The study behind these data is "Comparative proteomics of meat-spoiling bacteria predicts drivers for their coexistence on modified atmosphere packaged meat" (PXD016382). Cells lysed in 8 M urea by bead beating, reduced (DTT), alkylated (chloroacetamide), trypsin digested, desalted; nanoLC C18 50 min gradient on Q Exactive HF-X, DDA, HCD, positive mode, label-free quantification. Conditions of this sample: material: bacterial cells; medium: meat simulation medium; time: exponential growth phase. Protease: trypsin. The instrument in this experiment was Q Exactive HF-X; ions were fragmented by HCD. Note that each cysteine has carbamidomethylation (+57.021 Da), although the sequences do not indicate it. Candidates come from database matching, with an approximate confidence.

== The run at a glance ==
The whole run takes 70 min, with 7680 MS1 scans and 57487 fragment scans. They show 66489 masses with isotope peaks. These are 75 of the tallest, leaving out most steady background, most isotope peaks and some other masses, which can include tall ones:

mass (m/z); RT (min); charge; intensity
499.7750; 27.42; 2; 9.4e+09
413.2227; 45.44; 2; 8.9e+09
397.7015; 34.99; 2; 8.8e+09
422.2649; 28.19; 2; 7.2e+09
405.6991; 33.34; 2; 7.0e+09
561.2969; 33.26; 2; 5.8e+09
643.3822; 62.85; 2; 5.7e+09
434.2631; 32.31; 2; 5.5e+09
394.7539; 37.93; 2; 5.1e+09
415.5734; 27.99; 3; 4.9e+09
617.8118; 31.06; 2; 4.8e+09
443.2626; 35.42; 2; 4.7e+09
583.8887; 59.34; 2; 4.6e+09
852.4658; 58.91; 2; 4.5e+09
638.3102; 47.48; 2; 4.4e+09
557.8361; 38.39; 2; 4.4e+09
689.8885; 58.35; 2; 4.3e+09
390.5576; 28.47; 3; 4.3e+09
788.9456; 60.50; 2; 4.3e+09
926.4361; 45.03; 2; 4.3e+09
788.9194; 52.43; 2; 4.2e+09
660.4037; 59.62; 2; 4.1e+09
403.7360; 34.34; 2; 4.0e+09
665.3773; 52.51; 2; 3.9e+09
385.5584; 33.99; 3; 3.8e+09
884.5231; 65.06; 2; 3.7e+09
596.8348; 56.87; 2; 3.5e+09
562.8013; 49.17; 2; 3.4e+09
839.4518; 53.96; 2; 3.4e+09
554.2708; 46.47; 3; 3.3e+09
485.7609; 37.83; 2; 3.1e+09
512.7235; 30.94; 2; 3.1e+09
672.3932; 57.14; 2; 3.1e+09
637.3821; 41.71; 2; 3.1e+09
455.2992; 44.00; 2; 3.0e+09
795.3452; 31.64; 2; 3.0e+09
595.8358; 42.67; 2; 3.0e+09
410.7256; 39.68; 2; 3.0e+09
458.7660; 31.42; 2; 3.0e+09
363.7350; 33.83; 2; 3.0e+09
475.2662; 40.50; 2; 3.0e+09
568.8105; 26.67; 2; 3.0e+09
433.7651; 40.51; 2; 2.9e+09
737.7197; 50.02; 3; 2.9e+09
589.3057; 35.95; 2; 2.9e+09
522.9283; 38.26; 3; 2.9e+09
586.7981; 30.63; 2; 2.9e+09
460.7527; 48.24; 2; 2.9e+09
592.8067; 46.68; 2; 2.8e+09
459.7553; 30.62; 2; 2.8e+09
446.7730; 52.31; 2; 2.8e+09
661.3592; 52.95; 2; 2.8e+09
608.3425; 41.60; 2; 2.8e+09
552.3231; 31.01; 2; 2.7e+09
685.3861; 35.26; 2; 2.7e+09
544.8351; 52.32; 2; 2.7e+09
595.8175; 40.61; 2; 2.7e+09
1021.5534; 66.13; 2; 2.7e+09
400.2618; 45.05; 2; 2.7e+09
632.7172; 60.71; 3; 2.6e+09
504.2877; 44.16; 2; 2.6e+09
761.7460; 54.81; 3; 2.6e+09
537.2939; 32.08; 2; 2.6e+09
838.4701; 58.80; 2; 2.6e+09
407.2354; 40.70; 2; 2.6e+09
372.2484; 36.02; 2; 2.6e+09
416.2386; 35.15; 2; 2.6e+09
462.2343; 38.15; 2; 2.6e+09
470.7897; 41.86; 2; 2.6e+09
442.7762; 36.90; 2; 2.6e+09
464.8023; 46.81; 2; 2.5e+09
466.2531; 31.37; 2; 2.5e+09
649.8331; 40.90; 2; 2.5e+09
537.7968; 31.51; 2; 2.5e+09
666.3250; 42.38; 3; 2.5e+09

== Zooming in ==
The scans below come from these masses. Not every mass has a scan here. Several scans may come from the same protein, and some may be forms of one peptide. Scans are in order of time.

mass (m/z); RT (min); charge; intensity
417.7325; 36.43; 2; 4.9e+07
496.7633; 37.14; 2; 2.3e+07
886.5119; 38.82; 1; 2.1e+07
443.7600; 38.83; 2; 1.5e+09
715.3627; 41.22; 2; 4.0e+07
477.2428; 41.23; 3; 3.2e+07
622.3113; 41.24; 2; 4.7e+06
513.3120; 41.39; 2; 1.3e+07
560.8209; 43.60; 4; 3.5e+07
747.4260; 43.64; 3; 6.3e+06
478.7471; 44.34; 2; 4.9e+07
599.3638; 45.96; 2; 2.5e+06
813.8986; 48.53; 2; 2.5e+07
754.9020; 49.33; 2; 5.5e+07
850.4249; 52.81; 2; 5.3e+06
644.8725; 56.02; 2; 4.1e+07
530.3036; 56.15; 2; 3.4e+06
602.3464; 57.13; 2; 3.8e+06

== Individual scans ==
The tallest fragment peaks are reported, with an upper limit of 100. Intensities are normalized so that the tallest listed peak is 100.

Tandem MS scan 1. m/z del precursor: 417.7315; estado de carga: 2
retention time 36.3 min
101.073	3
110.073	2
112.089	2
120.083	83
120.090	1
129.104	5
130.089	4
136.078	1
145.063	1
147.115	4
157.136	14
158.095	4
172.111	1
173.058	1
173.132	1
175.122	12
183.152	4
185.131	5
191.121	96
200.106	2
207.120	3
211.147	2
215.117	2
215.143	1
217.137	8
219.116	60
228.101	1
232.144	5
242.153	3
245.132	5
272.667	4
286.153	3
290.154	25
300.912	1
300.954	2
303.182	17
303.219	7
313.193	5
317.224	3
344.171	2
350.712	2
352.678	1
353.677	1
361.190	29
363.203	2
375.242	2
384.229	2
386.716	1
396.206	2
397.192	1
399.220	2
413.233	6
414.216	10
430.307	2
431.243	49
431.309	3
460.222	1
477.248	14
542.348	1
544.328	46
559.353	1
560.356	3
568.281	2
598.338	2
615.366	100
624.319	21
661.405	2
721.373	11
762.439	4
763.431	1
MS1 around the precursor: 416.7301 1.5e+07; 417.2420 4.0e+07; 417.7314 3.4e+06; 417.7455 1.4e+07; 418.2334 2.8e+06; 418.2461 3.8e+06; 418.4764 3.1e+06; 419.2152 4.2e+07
Candidate: LPFNTSR
Estimated confidence: almost certain
Fragment ions:
112.089 immonium R-NH3
120.083 immonium F
158.095 y_1-NH3
175.122 y_1
183.152 a_2
211.147 b_2
352.678 y_6-NH3(2+)
361.190 y_6(2+)
363.203 y_3
460.222 y_4-NH3
477.248 y_4
624.319 y_5
721.373 y_6

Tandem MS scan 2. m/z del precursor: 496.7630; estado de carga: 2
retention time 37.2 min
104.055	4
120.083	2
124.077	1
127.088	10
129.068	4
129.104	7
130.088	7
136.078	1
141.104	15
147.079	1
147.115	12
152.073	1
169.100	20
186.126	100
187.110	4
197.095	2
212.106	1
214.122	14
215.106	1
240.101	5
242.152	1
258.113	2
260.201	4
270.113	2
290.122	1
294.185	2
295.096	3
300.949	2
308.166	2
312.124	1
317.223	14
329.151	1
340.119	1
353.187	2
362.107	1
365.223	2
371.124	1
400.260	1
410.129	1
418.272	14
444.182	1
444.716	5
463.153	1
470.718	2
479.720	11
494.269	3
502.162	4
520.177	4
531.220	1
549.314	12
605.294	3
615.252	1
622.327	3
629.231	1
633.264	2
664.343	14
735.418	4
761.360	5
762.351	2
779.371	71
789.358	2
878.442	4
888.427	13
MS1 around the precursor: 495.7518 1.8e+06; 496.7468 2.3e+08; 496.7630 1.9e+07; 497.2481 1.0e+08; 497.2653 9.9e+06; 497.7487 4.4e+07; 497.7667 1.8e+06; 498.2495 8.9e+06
Candidate: EQLQEAFK
Estimated confidence: highly likely
Fragment ions:
120.083 immonium F
129.104 y_1-H2O
130.088 y_1-NH3
147.115 y_1
240.101 b_2-H2O
258.113 b_2
294.185 y_2
353.187 b_3-H2O
365.223 y_3
494.269 y_4
605.294 y_5-NH3
622.327 y_5
735.418 y_6
Probably co-isolated: NVDDMTGLK (2+), giving b_2 214.122, y_2 260.201, y_3 317.223, b_3 329.151, y_4 418.272, b_4 444.182, y_5 549.314, y_6 664.343, y_7 779.371, y_8 878.442

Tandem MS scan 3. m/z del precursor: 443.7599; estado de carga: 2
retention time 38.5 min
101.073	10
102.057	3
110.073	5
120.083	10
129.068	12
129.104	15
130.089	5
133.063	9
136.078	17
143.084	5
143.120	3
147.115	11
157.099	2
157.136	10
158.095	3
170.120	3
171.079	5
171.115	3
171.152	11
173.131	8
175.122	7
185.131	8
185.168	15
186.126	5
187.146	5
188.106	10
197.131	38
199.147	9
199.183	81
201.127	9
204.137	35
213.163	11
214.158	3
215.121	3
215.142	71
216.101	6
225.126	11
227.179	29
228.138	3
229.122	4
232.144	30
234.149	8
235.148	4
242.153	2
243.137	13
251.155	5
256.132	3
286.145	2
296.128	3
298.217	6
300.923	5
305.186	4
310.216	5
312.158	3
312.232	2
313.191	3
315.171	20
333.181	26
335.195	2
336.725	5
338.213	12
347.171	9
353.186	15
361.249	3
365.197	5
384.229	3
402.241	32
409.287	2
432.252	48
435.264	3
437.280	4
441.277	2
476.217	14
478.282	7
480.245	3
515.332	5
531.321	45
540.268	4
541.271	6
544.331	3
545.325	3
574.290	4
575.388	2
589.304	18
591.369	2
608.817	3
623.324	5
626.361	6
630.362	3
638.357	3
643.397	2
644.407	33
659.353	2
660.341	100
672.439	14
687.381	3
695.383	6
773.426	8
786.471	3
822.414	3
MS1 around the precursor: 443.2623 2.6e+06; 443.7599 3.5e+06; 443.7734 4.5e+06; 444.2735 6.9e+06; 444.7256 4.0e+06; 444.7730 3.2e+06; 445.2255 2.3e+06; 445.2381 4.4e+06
Candidate: LIAIEDGR
Estimated confidence: almost certain
Fragment ions:
102.057 immonium E
158.095 y_1-NH3
175.122 y_1
199.183 a_2
227.179 b_2
232.144 y_2
298.217 b_3
347.171 y_3
476.217 y_4
589.304 y_5
660.341 y_6
773.426 y_7

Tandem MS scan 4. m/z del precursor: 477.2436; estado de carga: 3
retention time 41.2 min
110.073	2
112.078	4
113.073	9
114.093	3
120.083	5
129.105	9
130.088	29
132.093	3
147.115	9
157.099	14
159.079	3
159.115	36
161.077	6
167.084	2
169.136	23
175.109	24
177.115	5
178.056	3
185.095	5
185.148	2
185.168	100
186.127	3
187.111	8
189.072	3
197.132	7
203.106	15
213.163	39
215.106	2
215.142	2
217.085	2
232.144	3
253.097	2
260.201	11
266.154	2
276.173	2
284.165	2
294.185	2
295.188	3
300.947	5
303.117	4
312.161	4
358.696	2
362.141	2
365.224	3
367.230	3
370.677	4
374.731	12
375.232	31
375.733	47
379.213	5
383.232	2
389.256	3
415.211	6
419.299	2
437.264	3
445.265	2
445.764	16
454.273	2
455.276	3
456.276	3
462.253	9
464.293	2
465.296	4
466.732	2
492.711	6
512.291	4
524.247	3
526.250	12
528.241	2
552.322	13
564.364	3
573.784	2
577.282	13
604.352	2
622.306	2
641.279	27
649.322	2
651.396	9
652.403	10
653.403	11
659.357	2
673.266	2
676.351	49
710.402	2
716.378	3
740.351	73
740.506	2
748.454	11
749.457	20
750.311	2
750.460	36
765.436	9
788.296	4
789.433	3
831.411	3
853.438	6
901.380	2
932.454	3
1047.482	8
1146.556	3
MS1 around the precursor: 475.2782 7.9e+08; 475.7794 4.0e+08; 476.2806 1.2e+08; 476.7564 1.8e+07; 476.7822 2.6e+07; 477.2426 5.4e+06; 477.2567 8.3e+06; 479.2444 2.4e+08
Candidate: SVPVDTDGFHDLK
Estimated confidence: almost certain
Fragment ions:
110.073 immonium H
120.083 immonium F
129.105 y_1-H2O
130.088 y_1-NH3
147.115 y_1
159.115 a_2
187.111 b_2
260.201 y_2
266.154 b_3-H2O
284.165 b_3
358.696 y_6(2+)
365.224 b_4-H2O
375.232 y_3
383.232 b_4
415.211 y_11(3+)
466.732 y_8(2+)
512.291 y_4
524.247 y_9(2+)
528.241 b_10(2+)
573.784 y_10(2+)
622.306 y_11(2+)
659.357 y_5
716.378 y_6
831.411 y_7
932.454 y_8
1047.482 y_9
1146.556 y_10
Probably co-isolated: VIVDM[Oxidation]FGR (2+), giving b_2 213.163, y_2 232.144, y_3 379.213, y_4 526.250, y_5 641.279, y_6 740.351, y_7 853.438

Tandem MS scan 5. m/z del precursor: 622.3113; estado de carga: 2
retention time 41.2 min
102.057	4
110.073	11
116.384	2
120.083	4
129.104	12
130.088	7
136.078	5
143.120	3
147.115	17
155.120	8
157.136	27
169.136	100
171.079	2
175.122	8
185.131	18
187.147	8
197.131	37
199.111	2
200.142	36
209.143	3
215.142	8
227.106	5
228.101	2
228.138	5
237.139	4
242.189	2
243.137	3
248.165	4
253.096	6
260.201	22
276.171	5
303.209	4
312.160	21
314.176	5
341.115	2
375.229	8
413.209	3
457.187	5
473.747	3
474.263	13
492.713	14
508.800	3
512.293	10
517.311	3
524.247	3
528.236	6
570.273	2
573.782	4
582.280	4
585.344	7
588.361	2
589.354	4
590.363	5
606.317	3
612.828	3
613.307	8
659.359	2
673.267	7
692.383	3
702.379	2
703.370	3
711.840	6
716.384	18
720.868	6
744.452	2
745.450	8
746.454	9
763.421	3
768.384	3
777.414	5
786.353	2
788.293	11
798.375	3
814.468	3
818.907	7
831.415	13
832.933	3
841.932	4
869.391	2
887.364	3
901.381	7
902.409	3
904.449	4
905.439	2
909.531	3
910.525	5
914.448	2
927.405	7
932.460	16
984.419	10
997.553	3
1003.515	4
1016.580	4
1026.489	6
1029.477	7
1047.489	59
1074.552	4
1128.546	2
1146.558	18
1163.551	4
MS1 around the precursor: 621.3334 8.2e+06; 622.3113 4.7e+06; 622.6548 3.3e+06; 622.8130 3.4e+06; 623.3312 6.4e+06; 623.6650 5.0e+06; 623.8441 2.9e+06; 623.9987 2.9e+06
Against scan 4, the neutral mass is about 186.10 Da lighter. Shared peaks include that scan's y_5, y_6, y_7, y_8, y_9, y_9(2+), y_10 and y_10(2+). Moved by the same mass: that scan's b_4 to 197.131 (b_2 here).
Candidate: PVDTDGFHDLK
Estimated confidence: almost certain
Fragment ions:
110.073 immonium H
120.083 immonium F
129.104 y_1-H2O
130.088 y_1-NH3
147.115 y_1
169.136 a_2
197.131 b_2
242.189 y_2-H2O
253.096 int. HD
260.201 y_2
312.160 b_3
375.229 y_3
413.209 b_4
457.187 int. DGFH
492.713 b_9(2+)
512.293 y_4
524.247 y_9(2+)
528.236 b_5
573.782 y_10(2+)
613.307 precursor-H2O(2+)
659.359 y_5
716.384 y_6
831.415 y_7
869.391 b_8
914.448 y_8-H2O
932.460 y_8
984.419 b_9
1029.477 y_9-H2O
1047.489 y_9
1128.546 y_10-H2O
1146.558 y_10

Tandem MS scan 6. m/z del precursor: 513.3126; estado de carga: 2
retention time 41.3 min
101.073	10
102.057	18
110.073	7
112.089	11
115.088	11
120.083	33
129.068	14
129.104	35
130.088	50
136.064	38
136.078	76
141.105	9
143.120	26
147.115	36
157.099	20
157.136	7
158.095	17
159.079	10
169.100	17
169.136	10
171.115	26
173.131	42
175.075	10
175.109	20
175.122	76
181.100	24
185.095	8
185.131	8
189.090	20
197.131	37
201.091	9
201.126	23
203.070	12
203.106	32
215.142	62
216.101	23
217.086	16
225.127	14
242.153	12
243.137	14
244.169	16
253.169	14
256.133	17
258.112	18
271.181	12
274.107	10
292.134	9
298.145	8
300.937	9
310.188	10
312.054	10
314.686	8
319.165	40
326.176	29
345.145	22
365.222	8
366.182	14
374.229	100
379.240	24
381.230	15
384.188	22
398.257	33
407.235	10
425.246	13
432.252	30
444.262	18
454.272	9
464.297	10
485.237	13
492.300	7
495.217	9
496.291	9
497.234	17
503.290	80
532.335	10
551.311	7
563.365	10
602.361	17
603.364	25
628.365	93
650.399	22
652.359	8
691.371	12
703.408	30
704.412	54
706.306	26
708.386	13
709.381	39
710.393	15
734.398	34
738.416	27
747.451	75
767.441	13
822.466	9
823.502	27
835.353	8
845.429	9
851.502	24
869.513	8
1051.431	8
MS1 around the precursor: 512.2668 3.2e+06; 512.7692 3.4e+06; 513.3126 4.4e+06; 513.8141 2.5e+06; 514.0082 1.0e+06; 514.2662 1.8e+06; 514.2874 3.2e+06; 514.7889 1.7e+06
Candidate: AGLRPGWLR
Estimated confidence: highly likely
Fragment ions:
101.073 a_2
112.089 immonium R-NH3
129.068 b_2
158.095 y_1-NH3
175.122 y_1
242.153 b_3
271.181 y_2-NH3
314.686 y_5(2+)
381.230 b_4-NH3
398.257 b_4
628.365 y_5
738.416 b_7
767.441 y_6-NH3
823.502 a_8
851.502 b_8

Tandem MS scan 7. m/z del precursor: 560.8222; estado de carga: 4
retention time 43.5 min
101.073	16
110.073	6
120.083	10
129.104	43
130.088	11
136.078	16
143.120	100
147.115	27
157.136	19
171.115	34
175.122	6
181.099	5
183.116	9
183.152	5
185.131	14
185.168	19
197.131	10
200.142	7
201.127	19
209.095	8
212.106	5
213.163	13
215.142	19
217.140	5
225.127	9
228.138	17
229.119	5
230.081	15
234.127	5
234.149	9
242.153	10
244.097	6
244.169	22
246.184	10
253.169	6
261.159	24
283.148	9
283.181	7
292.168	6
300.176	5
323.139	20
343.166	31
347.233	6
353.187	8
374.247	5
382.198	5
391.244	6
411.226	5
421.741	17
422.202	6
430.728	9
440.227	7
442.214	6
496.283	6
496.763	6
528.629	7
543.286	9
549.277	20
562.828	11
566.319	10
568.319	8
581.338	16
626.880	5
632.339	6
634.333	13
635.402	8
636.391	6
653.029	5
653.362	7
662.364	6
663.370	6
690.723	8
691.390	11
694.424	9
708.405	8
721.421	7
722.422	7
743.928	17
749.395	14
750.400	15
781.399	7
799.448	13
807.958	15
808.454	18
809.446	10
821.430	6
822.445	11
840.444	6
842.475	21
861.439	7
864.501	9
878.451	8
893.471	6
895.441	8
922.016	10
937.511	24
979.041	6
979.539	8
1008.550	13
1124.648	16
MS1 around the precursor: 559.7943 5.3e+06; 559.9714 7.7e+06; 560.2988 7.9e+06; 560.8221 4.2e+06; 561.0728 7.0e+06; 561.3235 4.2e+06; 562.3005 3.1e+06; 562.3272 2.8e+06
Candidate: AVLNDLQAYKPGKPIEEVQK
Estimated confidence: almost certain
Fragment ions:
101.073 immonium Q
129.104 y_1-H2O
130.088 y_1-NH3
136.078 immonium Y
143.120 a_2
147.115 y_1
171.115 b_2
283.181 int. KPG
343.166 int. LND
374.247 y_3
421.741 y_7(2+)
496.283 y_13(3+)
562.828 y_10(2+)
626.880 y_11(2+)
632.339 y_5
653.029 y_17(3+)
653.362 y_17(3+) isotope
690.723 y_18(3+)
691.390 b_13-NH3(2+)
708.405 y_12(2+)
743.928 y_13(2+)
799.448 y_14-NH3(2+)
807.958 y_14(2+)
808.454 y_14(2+) isotope
842.475 y_7
864.501 y_15(2+)
922.016 y_16(2+)
979.041 y_17(2+)
979.539 y_17(2+) isotope
1124.648 y_10

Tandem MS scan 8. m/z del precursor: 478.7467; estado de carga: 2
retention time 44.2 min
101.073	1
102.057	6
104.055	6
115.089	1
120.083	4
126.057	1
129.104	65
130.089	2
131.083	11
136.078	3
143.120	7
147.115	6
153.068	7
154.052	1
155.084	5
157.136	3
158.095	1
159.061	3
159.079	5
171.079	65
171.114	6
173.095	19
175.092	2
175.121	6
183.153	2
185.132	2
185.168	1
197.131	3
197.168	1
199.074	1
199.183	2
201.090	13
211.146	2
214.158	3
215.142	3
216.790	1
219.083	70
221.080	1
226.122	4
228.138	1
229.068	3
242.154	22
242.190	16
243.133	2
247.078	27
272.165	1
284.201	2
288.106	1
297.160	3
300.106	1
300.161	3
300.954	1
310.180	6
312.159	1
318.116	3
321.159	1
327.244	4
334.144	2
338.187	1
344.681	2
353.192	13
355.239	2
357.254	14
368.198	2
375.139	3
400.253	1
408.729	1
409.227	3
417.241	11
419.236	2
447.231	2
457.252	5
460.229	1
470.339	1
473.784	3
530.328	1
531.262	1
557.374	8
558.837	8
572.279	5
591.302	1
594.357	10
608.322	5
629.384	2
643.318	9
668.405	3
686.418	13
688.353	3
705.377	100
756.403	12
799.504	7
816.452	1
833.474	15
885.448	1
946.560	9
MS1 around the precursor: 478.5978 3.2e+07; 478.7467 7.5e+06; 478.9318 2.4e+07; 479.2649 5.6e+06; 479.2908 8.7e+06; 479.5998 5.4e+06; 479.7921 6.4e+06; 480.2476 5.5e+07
Candidate: AELADFYK
Estimated confidence: highly likely
Fragment ions:
102.057 immonium E
120.083 immonium F
129.104 y_1-H2O
130.089 y_1-NH3
136.078 immonium Y
147.115 y_1
173.095 a_2
201.090 b_2
310.180 y_2
457.252 y_3
572.279 y_4
643.318 y_5
756.403 y_6
885.448 y_7
Probably co-isolated: SAIESLPIK (2+), giving b_2 159.079, b_3 272.165, y_3 357.254, y_4 470.339, y_5 557.374, y_6 686.418, y_7 799.504

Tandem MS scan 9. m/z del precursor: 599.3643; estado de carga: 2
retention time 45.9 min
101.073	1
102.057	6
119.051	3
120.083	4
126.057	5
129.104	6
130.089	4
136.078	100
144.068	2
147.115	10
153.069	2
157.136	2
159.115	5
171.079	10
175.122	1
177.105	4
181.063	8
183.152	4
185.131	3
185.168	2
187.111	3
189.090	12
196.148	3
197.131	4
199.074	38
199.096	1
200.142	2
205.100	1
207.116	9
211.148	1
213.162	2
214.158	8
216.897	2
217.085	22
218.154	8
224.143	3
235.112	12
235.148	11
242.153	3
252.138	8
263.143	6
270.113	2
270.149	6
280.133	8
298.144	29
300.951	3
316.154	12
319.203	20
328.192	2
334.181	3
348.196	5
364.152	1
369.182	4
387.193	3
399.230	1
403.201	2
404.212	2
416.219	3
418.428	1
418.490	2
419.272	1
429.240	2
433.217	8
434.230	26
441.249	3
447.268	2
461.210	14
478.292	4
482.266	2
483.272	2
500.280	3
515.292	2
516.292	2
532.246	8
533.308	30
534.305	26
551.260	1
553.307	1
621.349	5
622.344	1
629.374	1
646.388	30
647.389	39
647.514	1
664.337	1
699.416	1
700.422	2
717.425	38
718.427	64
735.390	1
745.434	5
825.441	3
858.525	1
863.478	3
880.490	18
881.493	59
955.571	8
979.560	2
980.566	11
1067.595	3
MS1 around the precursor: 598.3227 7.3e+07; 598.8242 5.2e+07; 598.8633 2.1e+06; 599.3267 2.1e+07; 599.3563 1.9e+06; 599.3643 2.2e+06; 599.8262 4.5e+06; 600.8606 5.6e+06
Candidate: unassigned

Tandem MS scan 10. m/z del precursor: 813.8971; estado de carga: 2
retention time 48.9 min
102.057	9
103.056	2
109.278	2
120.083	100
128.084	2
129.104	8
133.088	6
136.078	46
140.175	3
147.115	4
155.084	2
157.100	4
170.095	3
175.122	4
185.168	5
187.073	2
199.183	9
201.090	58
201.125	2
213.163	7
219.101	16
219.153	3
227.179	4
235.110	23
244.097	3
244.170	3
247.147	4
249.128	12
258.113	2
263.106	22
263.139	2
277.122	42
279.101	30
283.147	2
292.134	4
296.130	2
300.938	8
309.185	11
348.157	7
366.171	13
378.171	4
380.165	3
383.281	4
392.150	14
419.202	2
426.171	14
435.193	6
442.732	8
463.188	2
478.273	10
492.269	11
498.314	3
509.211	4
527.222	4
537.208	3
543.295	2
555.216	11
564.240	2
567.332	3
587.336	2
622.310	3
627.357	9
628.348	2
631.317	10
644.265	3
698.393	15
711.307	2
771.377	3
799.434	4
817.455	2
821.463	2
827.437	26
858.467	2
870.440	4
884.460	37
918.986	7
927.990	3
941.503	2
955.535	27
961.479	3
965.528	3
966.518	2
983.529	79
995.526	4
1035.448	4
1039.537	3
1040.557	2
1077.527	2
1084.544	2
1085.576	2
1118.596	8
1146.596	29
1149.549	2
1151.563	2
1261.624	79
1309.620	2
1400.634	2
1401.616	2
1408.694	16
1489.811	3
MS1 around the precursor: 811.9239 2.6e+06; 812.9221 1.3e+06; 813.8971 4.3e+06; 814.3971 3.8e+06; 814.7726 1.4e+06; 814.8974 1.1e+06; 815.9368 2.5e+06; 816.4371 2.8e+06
Candidate: IIRDEAEGVYDFEA
Estimated confidence: almost certain
Fragment ions:
102.057 immonium E
120.083 immonium F
129.104 int. GV-CO
136.078 immonium Y
157.100 int. GV
187.073 int. EG
199.183 a_2
201.090 y_2-H2O
219.101 y_2
227.179 b_2
235.110 int. DF-CO
249.128 int. FE-CO
258.113 int. AEG
263.106 int. DF
277.122 int. FE
279.101 int. YD
348.157 y_3-H2O
366.171 y_3
378.171 int. VYD
383.281 b_3
392.150 int. DFE
426.171 int. YDF
435.193 int. GVYD
442.732 b_8(2+)
463.188 y_4-H2O
492.269 b_9(2+)
498.314 b_4
555.216 int. YDFE
622.310 b_11-H2O(2+)
627.357 b_5
631.317 b_11(2+)
644.265 y_5
698.393 b_6
827.437 b_7
884.460 b_8
955.535 a_9
965.528 b_9-H2O
983.529 b_9
1118.596 a_10
1146.596 b_10
1261.624 b_11
1408.694 b_12

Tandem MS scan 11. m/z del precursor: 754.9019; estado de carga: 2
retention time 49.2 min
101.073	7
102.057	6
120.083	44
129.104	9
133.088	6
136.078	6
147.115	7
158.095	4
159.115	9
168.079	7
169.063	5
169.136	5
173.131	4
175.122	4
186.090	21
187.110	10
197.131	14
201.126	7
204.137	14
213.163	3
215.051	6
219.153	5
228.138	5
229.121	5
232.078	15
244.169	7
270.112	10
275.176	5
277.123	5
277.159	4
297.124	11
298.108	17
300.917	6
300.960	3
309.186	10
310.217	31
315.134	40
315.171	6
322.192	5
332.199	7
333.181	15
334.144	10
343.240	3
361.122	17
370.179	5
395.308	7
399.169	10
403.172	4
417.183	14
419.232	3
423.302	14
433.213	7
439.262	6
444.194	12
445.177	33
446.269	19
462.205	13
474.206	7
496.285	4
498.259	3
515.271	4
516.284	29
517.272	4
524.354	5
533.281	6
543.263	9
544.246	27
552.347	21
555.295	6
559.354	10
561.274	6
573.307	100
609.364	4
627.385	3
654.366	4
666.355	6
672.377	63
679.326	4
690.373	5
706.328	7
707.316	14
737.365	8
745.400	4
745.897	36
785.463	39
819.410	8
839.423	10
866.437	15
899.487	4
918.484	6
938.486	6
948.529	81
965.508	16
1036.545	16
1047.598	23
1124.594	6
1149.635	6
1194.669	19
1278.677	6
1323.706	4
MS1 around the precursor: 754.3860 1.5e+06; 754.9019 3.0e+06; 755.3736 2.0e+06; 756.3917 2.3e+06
Candidate: QGEFVYIVGPSGAGK
Estimated confidence: almost certain
Fragment ions:
101.073 a_1
102.057 immonium E
120.083 immonium F
129.104 y_1-H2O
136.078 immonium Y
147.115 y_1
158.095 a_2
168.079 b_2-H2O
169.063 b_2-NH3
186.090 b_2
187.110 y_2-NH3
204.137 y_2
213.163 int. IV
275.176 y_3
277.123 int. EF
277.159 int. YI
297.124 b_3-H2O
298.108 b_3-NH3
315.134 b_3
315.171 y_4-NH3
332.199 y_4
334.144 int. GEF
370.179 int. PSGAG
419.232 y_5
433.213 int. GEFV
444.194 b_4-H2O
445.177 b_4-NH3
462.205 b_4
516.284 y_6
533.281 a_5
543.263 b_5-H2O
544.246 b_5-NH3
555.295 y_7-H2O
561.274 b_5
573.307 y_7
654.366 y_8-H2O
672.377 y_8
706.328 b_6-H2O
707.316 b_6-NH3
745.897 precursor-H2O(2+)
785.463 y_9
819.410 b_7-H2O
918.484 b_8-H2O
948.529 y_10
1047.598 y_11
1194.669 y_12
1323.706 y_13
Probably co-isolated: ACELAVEAGTDFVK (2+), giving b_2 232.078, b_3 361.122, b_4 474.206, y_6 666.355, y_8 866.437, y_9 965.508, y_10 1036.545, y_11 1149.635, y_12 1278.677

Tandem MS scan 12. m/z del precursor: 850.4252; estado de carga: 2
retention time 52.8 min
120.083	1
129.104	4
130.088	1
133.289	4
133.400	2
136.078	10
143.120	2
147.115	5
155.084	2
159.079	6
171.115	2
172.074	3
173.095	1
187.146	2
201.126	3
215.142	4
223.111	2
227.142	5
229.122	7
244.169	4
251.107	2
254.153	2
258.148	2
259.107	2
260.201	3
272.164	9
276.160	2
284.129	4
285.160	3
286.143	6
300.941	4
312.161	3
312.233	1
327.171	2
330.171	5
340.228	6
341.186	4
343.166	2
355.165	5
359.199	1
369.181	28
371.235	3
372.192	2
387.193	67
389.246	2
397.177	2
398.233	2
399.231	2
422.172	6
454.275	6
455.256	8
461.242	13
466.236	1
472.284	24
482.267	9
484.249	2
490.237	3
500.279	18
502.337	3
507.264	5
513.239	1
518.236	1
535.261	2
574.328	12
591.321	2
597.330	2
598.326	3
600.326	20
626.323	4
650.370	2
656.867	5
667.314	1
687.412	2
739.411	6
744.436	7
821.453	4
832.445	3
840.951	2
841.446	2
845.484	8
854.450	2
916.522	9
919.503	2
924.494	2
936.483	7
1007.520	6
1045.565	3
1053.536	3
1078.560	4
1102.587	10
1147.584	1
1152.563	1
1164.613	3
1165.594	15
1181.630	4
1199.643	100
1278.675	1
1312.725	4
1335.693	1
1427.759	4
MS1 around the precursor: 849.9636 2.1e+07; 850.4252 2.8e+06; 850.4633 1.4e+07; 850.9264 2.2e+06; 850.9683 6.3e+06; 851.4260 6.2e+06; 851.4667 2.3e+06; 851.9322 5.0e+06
Candidate: YSNGISAAN[Deamidated]GFDIEIK
Estimated confidence: almost certain
Fragment ions:
120.083 immonium F
129.104 y_1-H2O
130.088 y_1-NH3
136.078 immonium Y
147.115 y_1
223.111 a_2
251.107 b_2
260.201 y_2
371.235 y_3-H2O
389.246 y_3
422.172 b_4
502.337 y_4
507.264 a_5
518.236 b_5-NH3
535.261 b_5
821.453 y_7
936.483 y_8
1007.520 y_9
1078.560 y_10
1147.584 y_11-H2O
1165.594 y_11
1278.675 y_12
1335.693 y_13

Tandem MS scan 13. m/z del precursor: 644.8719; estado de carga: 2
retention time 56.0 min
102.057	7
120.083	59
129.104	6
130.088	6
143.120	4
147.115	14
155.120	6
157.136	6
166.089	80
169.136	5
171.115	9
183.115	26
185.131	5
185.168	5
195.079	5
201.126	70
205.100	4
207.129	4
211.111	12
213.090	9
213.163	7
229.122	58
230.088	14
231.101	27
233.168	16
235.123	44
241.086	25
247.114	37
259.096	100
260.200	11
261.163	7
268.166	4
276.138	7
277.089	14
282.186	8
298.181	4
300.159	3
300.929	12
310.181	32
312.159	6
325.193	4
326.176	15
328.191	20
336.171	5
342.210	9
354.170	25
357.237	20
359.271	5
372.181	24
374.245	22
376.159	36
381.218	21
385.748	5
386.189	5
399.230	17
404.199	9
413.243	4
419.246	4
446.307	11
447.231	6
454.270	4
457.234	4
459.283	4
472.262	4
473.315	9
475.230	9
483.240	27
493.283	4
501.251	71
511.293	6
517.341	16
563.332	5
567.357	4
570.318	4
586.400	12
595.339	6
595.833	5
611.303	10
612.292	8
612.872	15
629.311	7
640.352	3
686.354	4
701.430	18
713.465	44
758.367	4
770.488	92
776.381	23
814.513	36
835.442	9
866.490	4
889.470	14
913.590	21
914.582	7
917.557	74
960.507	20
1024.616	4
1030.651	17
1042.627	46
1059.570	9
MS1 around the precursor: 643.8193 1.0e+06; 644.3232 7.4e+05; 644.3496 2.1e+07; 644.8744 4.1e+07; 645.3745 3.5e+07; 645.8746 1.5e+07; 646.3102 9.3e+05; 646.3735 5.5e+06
Candidate: VM[Oxidation]EVLDLVNLK
Estimated confidence: almost certain
Fragment ions:
102.057 immonium E
129.104 y_1-H2O
130.088 y_1-NH3
147.115 y_1
183.115 b_2-CH4SO
247.114 b_2
260.200 y_2
312.159 b_3-CH4SO
342.210 y_6-H2O(2+)
374.245 y_3
376.159 b_3
447.231 a_4
473.315 y_4
475.230 b_4
586.400 y_5
595.339 y_10(2+)
612.872 precursor-CH4SO(2+)
701.430 y_6
814.513 y_7
913.590 y_8
1024.616 y_9-H2O
1042.627 y_9

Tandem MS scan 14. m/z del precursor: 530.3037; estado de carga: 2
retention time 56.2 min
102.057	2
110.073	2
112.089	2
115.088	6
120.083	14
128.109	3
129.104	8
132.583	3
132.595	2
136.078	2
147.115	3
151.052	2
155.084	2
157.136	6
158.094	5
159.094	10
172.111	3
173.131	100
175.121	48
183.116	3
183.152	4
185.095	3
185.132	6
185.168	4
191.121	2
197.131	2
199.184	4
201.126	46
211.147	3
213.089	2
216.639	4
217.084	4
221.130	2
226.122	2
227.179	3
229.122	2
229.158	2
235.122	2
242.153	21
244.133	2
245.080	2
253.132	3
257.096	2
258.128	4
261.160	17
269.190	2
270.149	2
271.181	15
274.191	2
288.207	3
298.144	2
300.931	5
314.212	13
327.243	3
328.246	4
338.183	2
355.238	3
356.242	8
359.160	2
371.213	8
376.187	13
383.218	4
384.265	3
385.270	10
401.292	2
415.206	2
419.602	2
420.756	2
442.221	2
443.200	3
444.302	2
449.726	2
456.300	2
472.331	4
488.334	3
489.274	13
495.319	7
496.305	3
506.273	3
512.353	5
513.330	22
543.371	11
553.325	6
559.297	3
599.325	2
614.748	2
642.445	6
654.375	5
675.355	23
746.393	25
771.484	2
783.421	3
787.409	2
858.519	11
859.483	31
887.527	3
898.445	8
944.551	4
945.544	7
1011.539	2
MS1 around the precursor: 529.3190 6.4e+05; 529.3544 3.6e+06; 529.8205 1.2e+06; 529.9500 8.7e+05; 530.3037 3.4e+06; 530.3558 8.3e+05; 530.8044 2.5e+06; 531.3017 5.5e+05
Candidate: SILAWIDNK
Estimated confidence: almost certain
Fragment ions:
129.104 y_1-H2O
147.115 y_1
157.136 int. LA-CO
159.094 immonium W
173.131 a_2
183.116 b_2-H2O
185.132 int. LA
199.184 int. IL-CO
201.126 b_2
227.179 int. IL
229.122 int. ID
244.133 y_2-NH3
258.128 int. AW
261.160 y_2
314.212 b_3
338.183 y_5(2+)
359.160 y_3-NH3
371.213 int. LAW
376.187 y_3
415.206 int. WID
489.274 y_4
553.325 b_5-H2O
675.355 y_5
746.393 y_6
859.483 y_7

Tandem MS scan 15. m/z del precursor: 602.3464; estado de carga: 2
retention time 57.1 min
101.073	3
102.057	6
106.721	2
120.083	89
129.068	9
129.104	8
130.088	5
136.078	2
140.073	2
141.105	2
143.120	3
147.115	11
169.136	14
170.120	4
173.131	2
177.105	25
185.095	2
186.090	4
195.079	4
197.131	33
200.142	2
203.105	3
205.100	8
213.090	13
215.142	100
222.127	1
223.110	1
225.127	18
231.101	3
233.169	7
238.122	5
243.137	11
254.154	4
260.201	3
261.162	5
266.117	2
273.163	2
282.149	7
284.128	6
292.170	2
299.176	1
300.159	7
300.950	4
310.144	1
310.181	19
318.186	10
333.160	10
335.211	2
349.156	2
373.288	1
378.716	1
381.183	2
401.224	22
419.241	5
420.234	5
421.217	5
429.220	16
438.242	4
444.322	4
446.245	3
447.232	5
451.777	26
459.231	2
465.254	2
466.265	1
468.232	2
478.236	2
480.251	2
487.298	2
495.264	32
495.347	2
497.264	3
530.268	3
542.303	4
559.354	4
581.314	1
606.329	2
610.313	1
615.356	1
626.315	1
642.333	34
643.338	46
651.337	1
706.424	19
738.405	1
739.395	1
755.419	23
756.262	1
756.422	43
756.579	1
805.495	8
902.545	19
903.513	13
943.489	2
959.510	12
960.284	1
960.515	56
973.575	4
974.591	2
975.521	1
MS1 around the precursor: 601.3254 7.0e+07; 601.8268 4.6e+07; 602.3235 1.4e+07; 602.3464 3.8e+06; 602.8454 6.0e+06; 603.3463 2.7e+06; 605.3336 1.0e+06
Candidate: ETAPVFDALLK
Estimated confidence: almost certain
Fragment ions:
102.057 a_1
120.083 immonium F
129.104 y_1-H2O
130.088 y_1-NH3
147.115 y_1
203.105 a_2
213.090 b_2-H2O
231.101 b_2
260.201 y_2
284.128 b_3-H2O
373.288 y_3
381.183 b_4-H2O
444.322 y_4
451.777 y_8(2+)
459.231 int. PVFD
480.251 b_5-H2O
487.298 y_9(2+)
530.268 int. PVFDA
559.354 y_5
706.424 y_6
805.495 y_7
902.545 y_8
973.575 y_9
Probably co-isolated: EIGFLFGQYK (2+), giving b_2 243.137, b_3 300.159, y_2 310.181, y_3 438.242, b_4 447.232, y_4 495.264, y_5 642.333, y_6 755.419, y_8 959.510

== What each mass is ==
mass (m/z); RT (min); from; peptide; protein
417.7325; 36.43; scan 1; LPFNTSR; hisC
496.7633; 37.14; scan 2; EQLQEAFK; yyaT
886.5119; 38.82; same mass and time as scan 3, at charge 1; LIAIEDGR; ftsE
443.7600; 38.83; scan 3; LIAIEDGR; ftsE
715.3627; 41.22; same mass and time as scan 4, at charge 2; SVPVDTDGFHDLK; hisC
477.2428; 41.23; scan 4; SVPVDTDGFHDLK; hisC
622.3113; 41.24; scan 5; PVDTDGFHDLK; hisC
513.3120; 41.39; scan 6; AGLRPGWLR; hisC
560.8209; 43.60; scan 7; AVLNDLQAYKPGKPIEEVQK; hisC
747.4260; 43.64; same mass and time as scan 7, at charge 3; AVLNDLQAYKPGKPIEEVQK; hisC
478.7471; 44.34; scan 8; AELADFYK; hisC
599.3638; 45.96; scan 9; unassigned; -
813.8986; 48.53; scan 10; IIRDEAEGVYDFEA; ftsE
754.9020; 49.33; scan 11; QGEFVYIVGPSGAGK; ftsE
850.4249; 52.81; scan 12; YSNGISAAN[Deamidated]GFDIEIK; ftsE
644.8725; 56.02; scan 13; VM[Oxidation]EVLDLVNLK; ftsE
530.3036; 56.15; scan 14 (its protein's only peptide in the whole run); SILAWIDNK; Uncharacterized membrane protein YmcC (A0A2X0S843) (rests on one peptide)
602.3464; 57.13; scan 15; ETAPVFDALLK; hisC

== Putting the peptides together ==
- Scans 1, 4, 5, 6, 7, 8 and 15: 7 peptides of Histidinol-phosphate aminotransferase (hisC, A0A1D2LKE4). These scans cover residues 5-24, 71-78, 131-143, 250-256, 312-322 and 329-337 of its 359 residues.
- Scans 3, 10, 11, 12 and 13: 5 peptides of Cell division ATP-binding protein FtsE (ftsE, A0A1D2LB10). These scans cover residues 11-41, 118-128 and 207-228 of its 228 residues.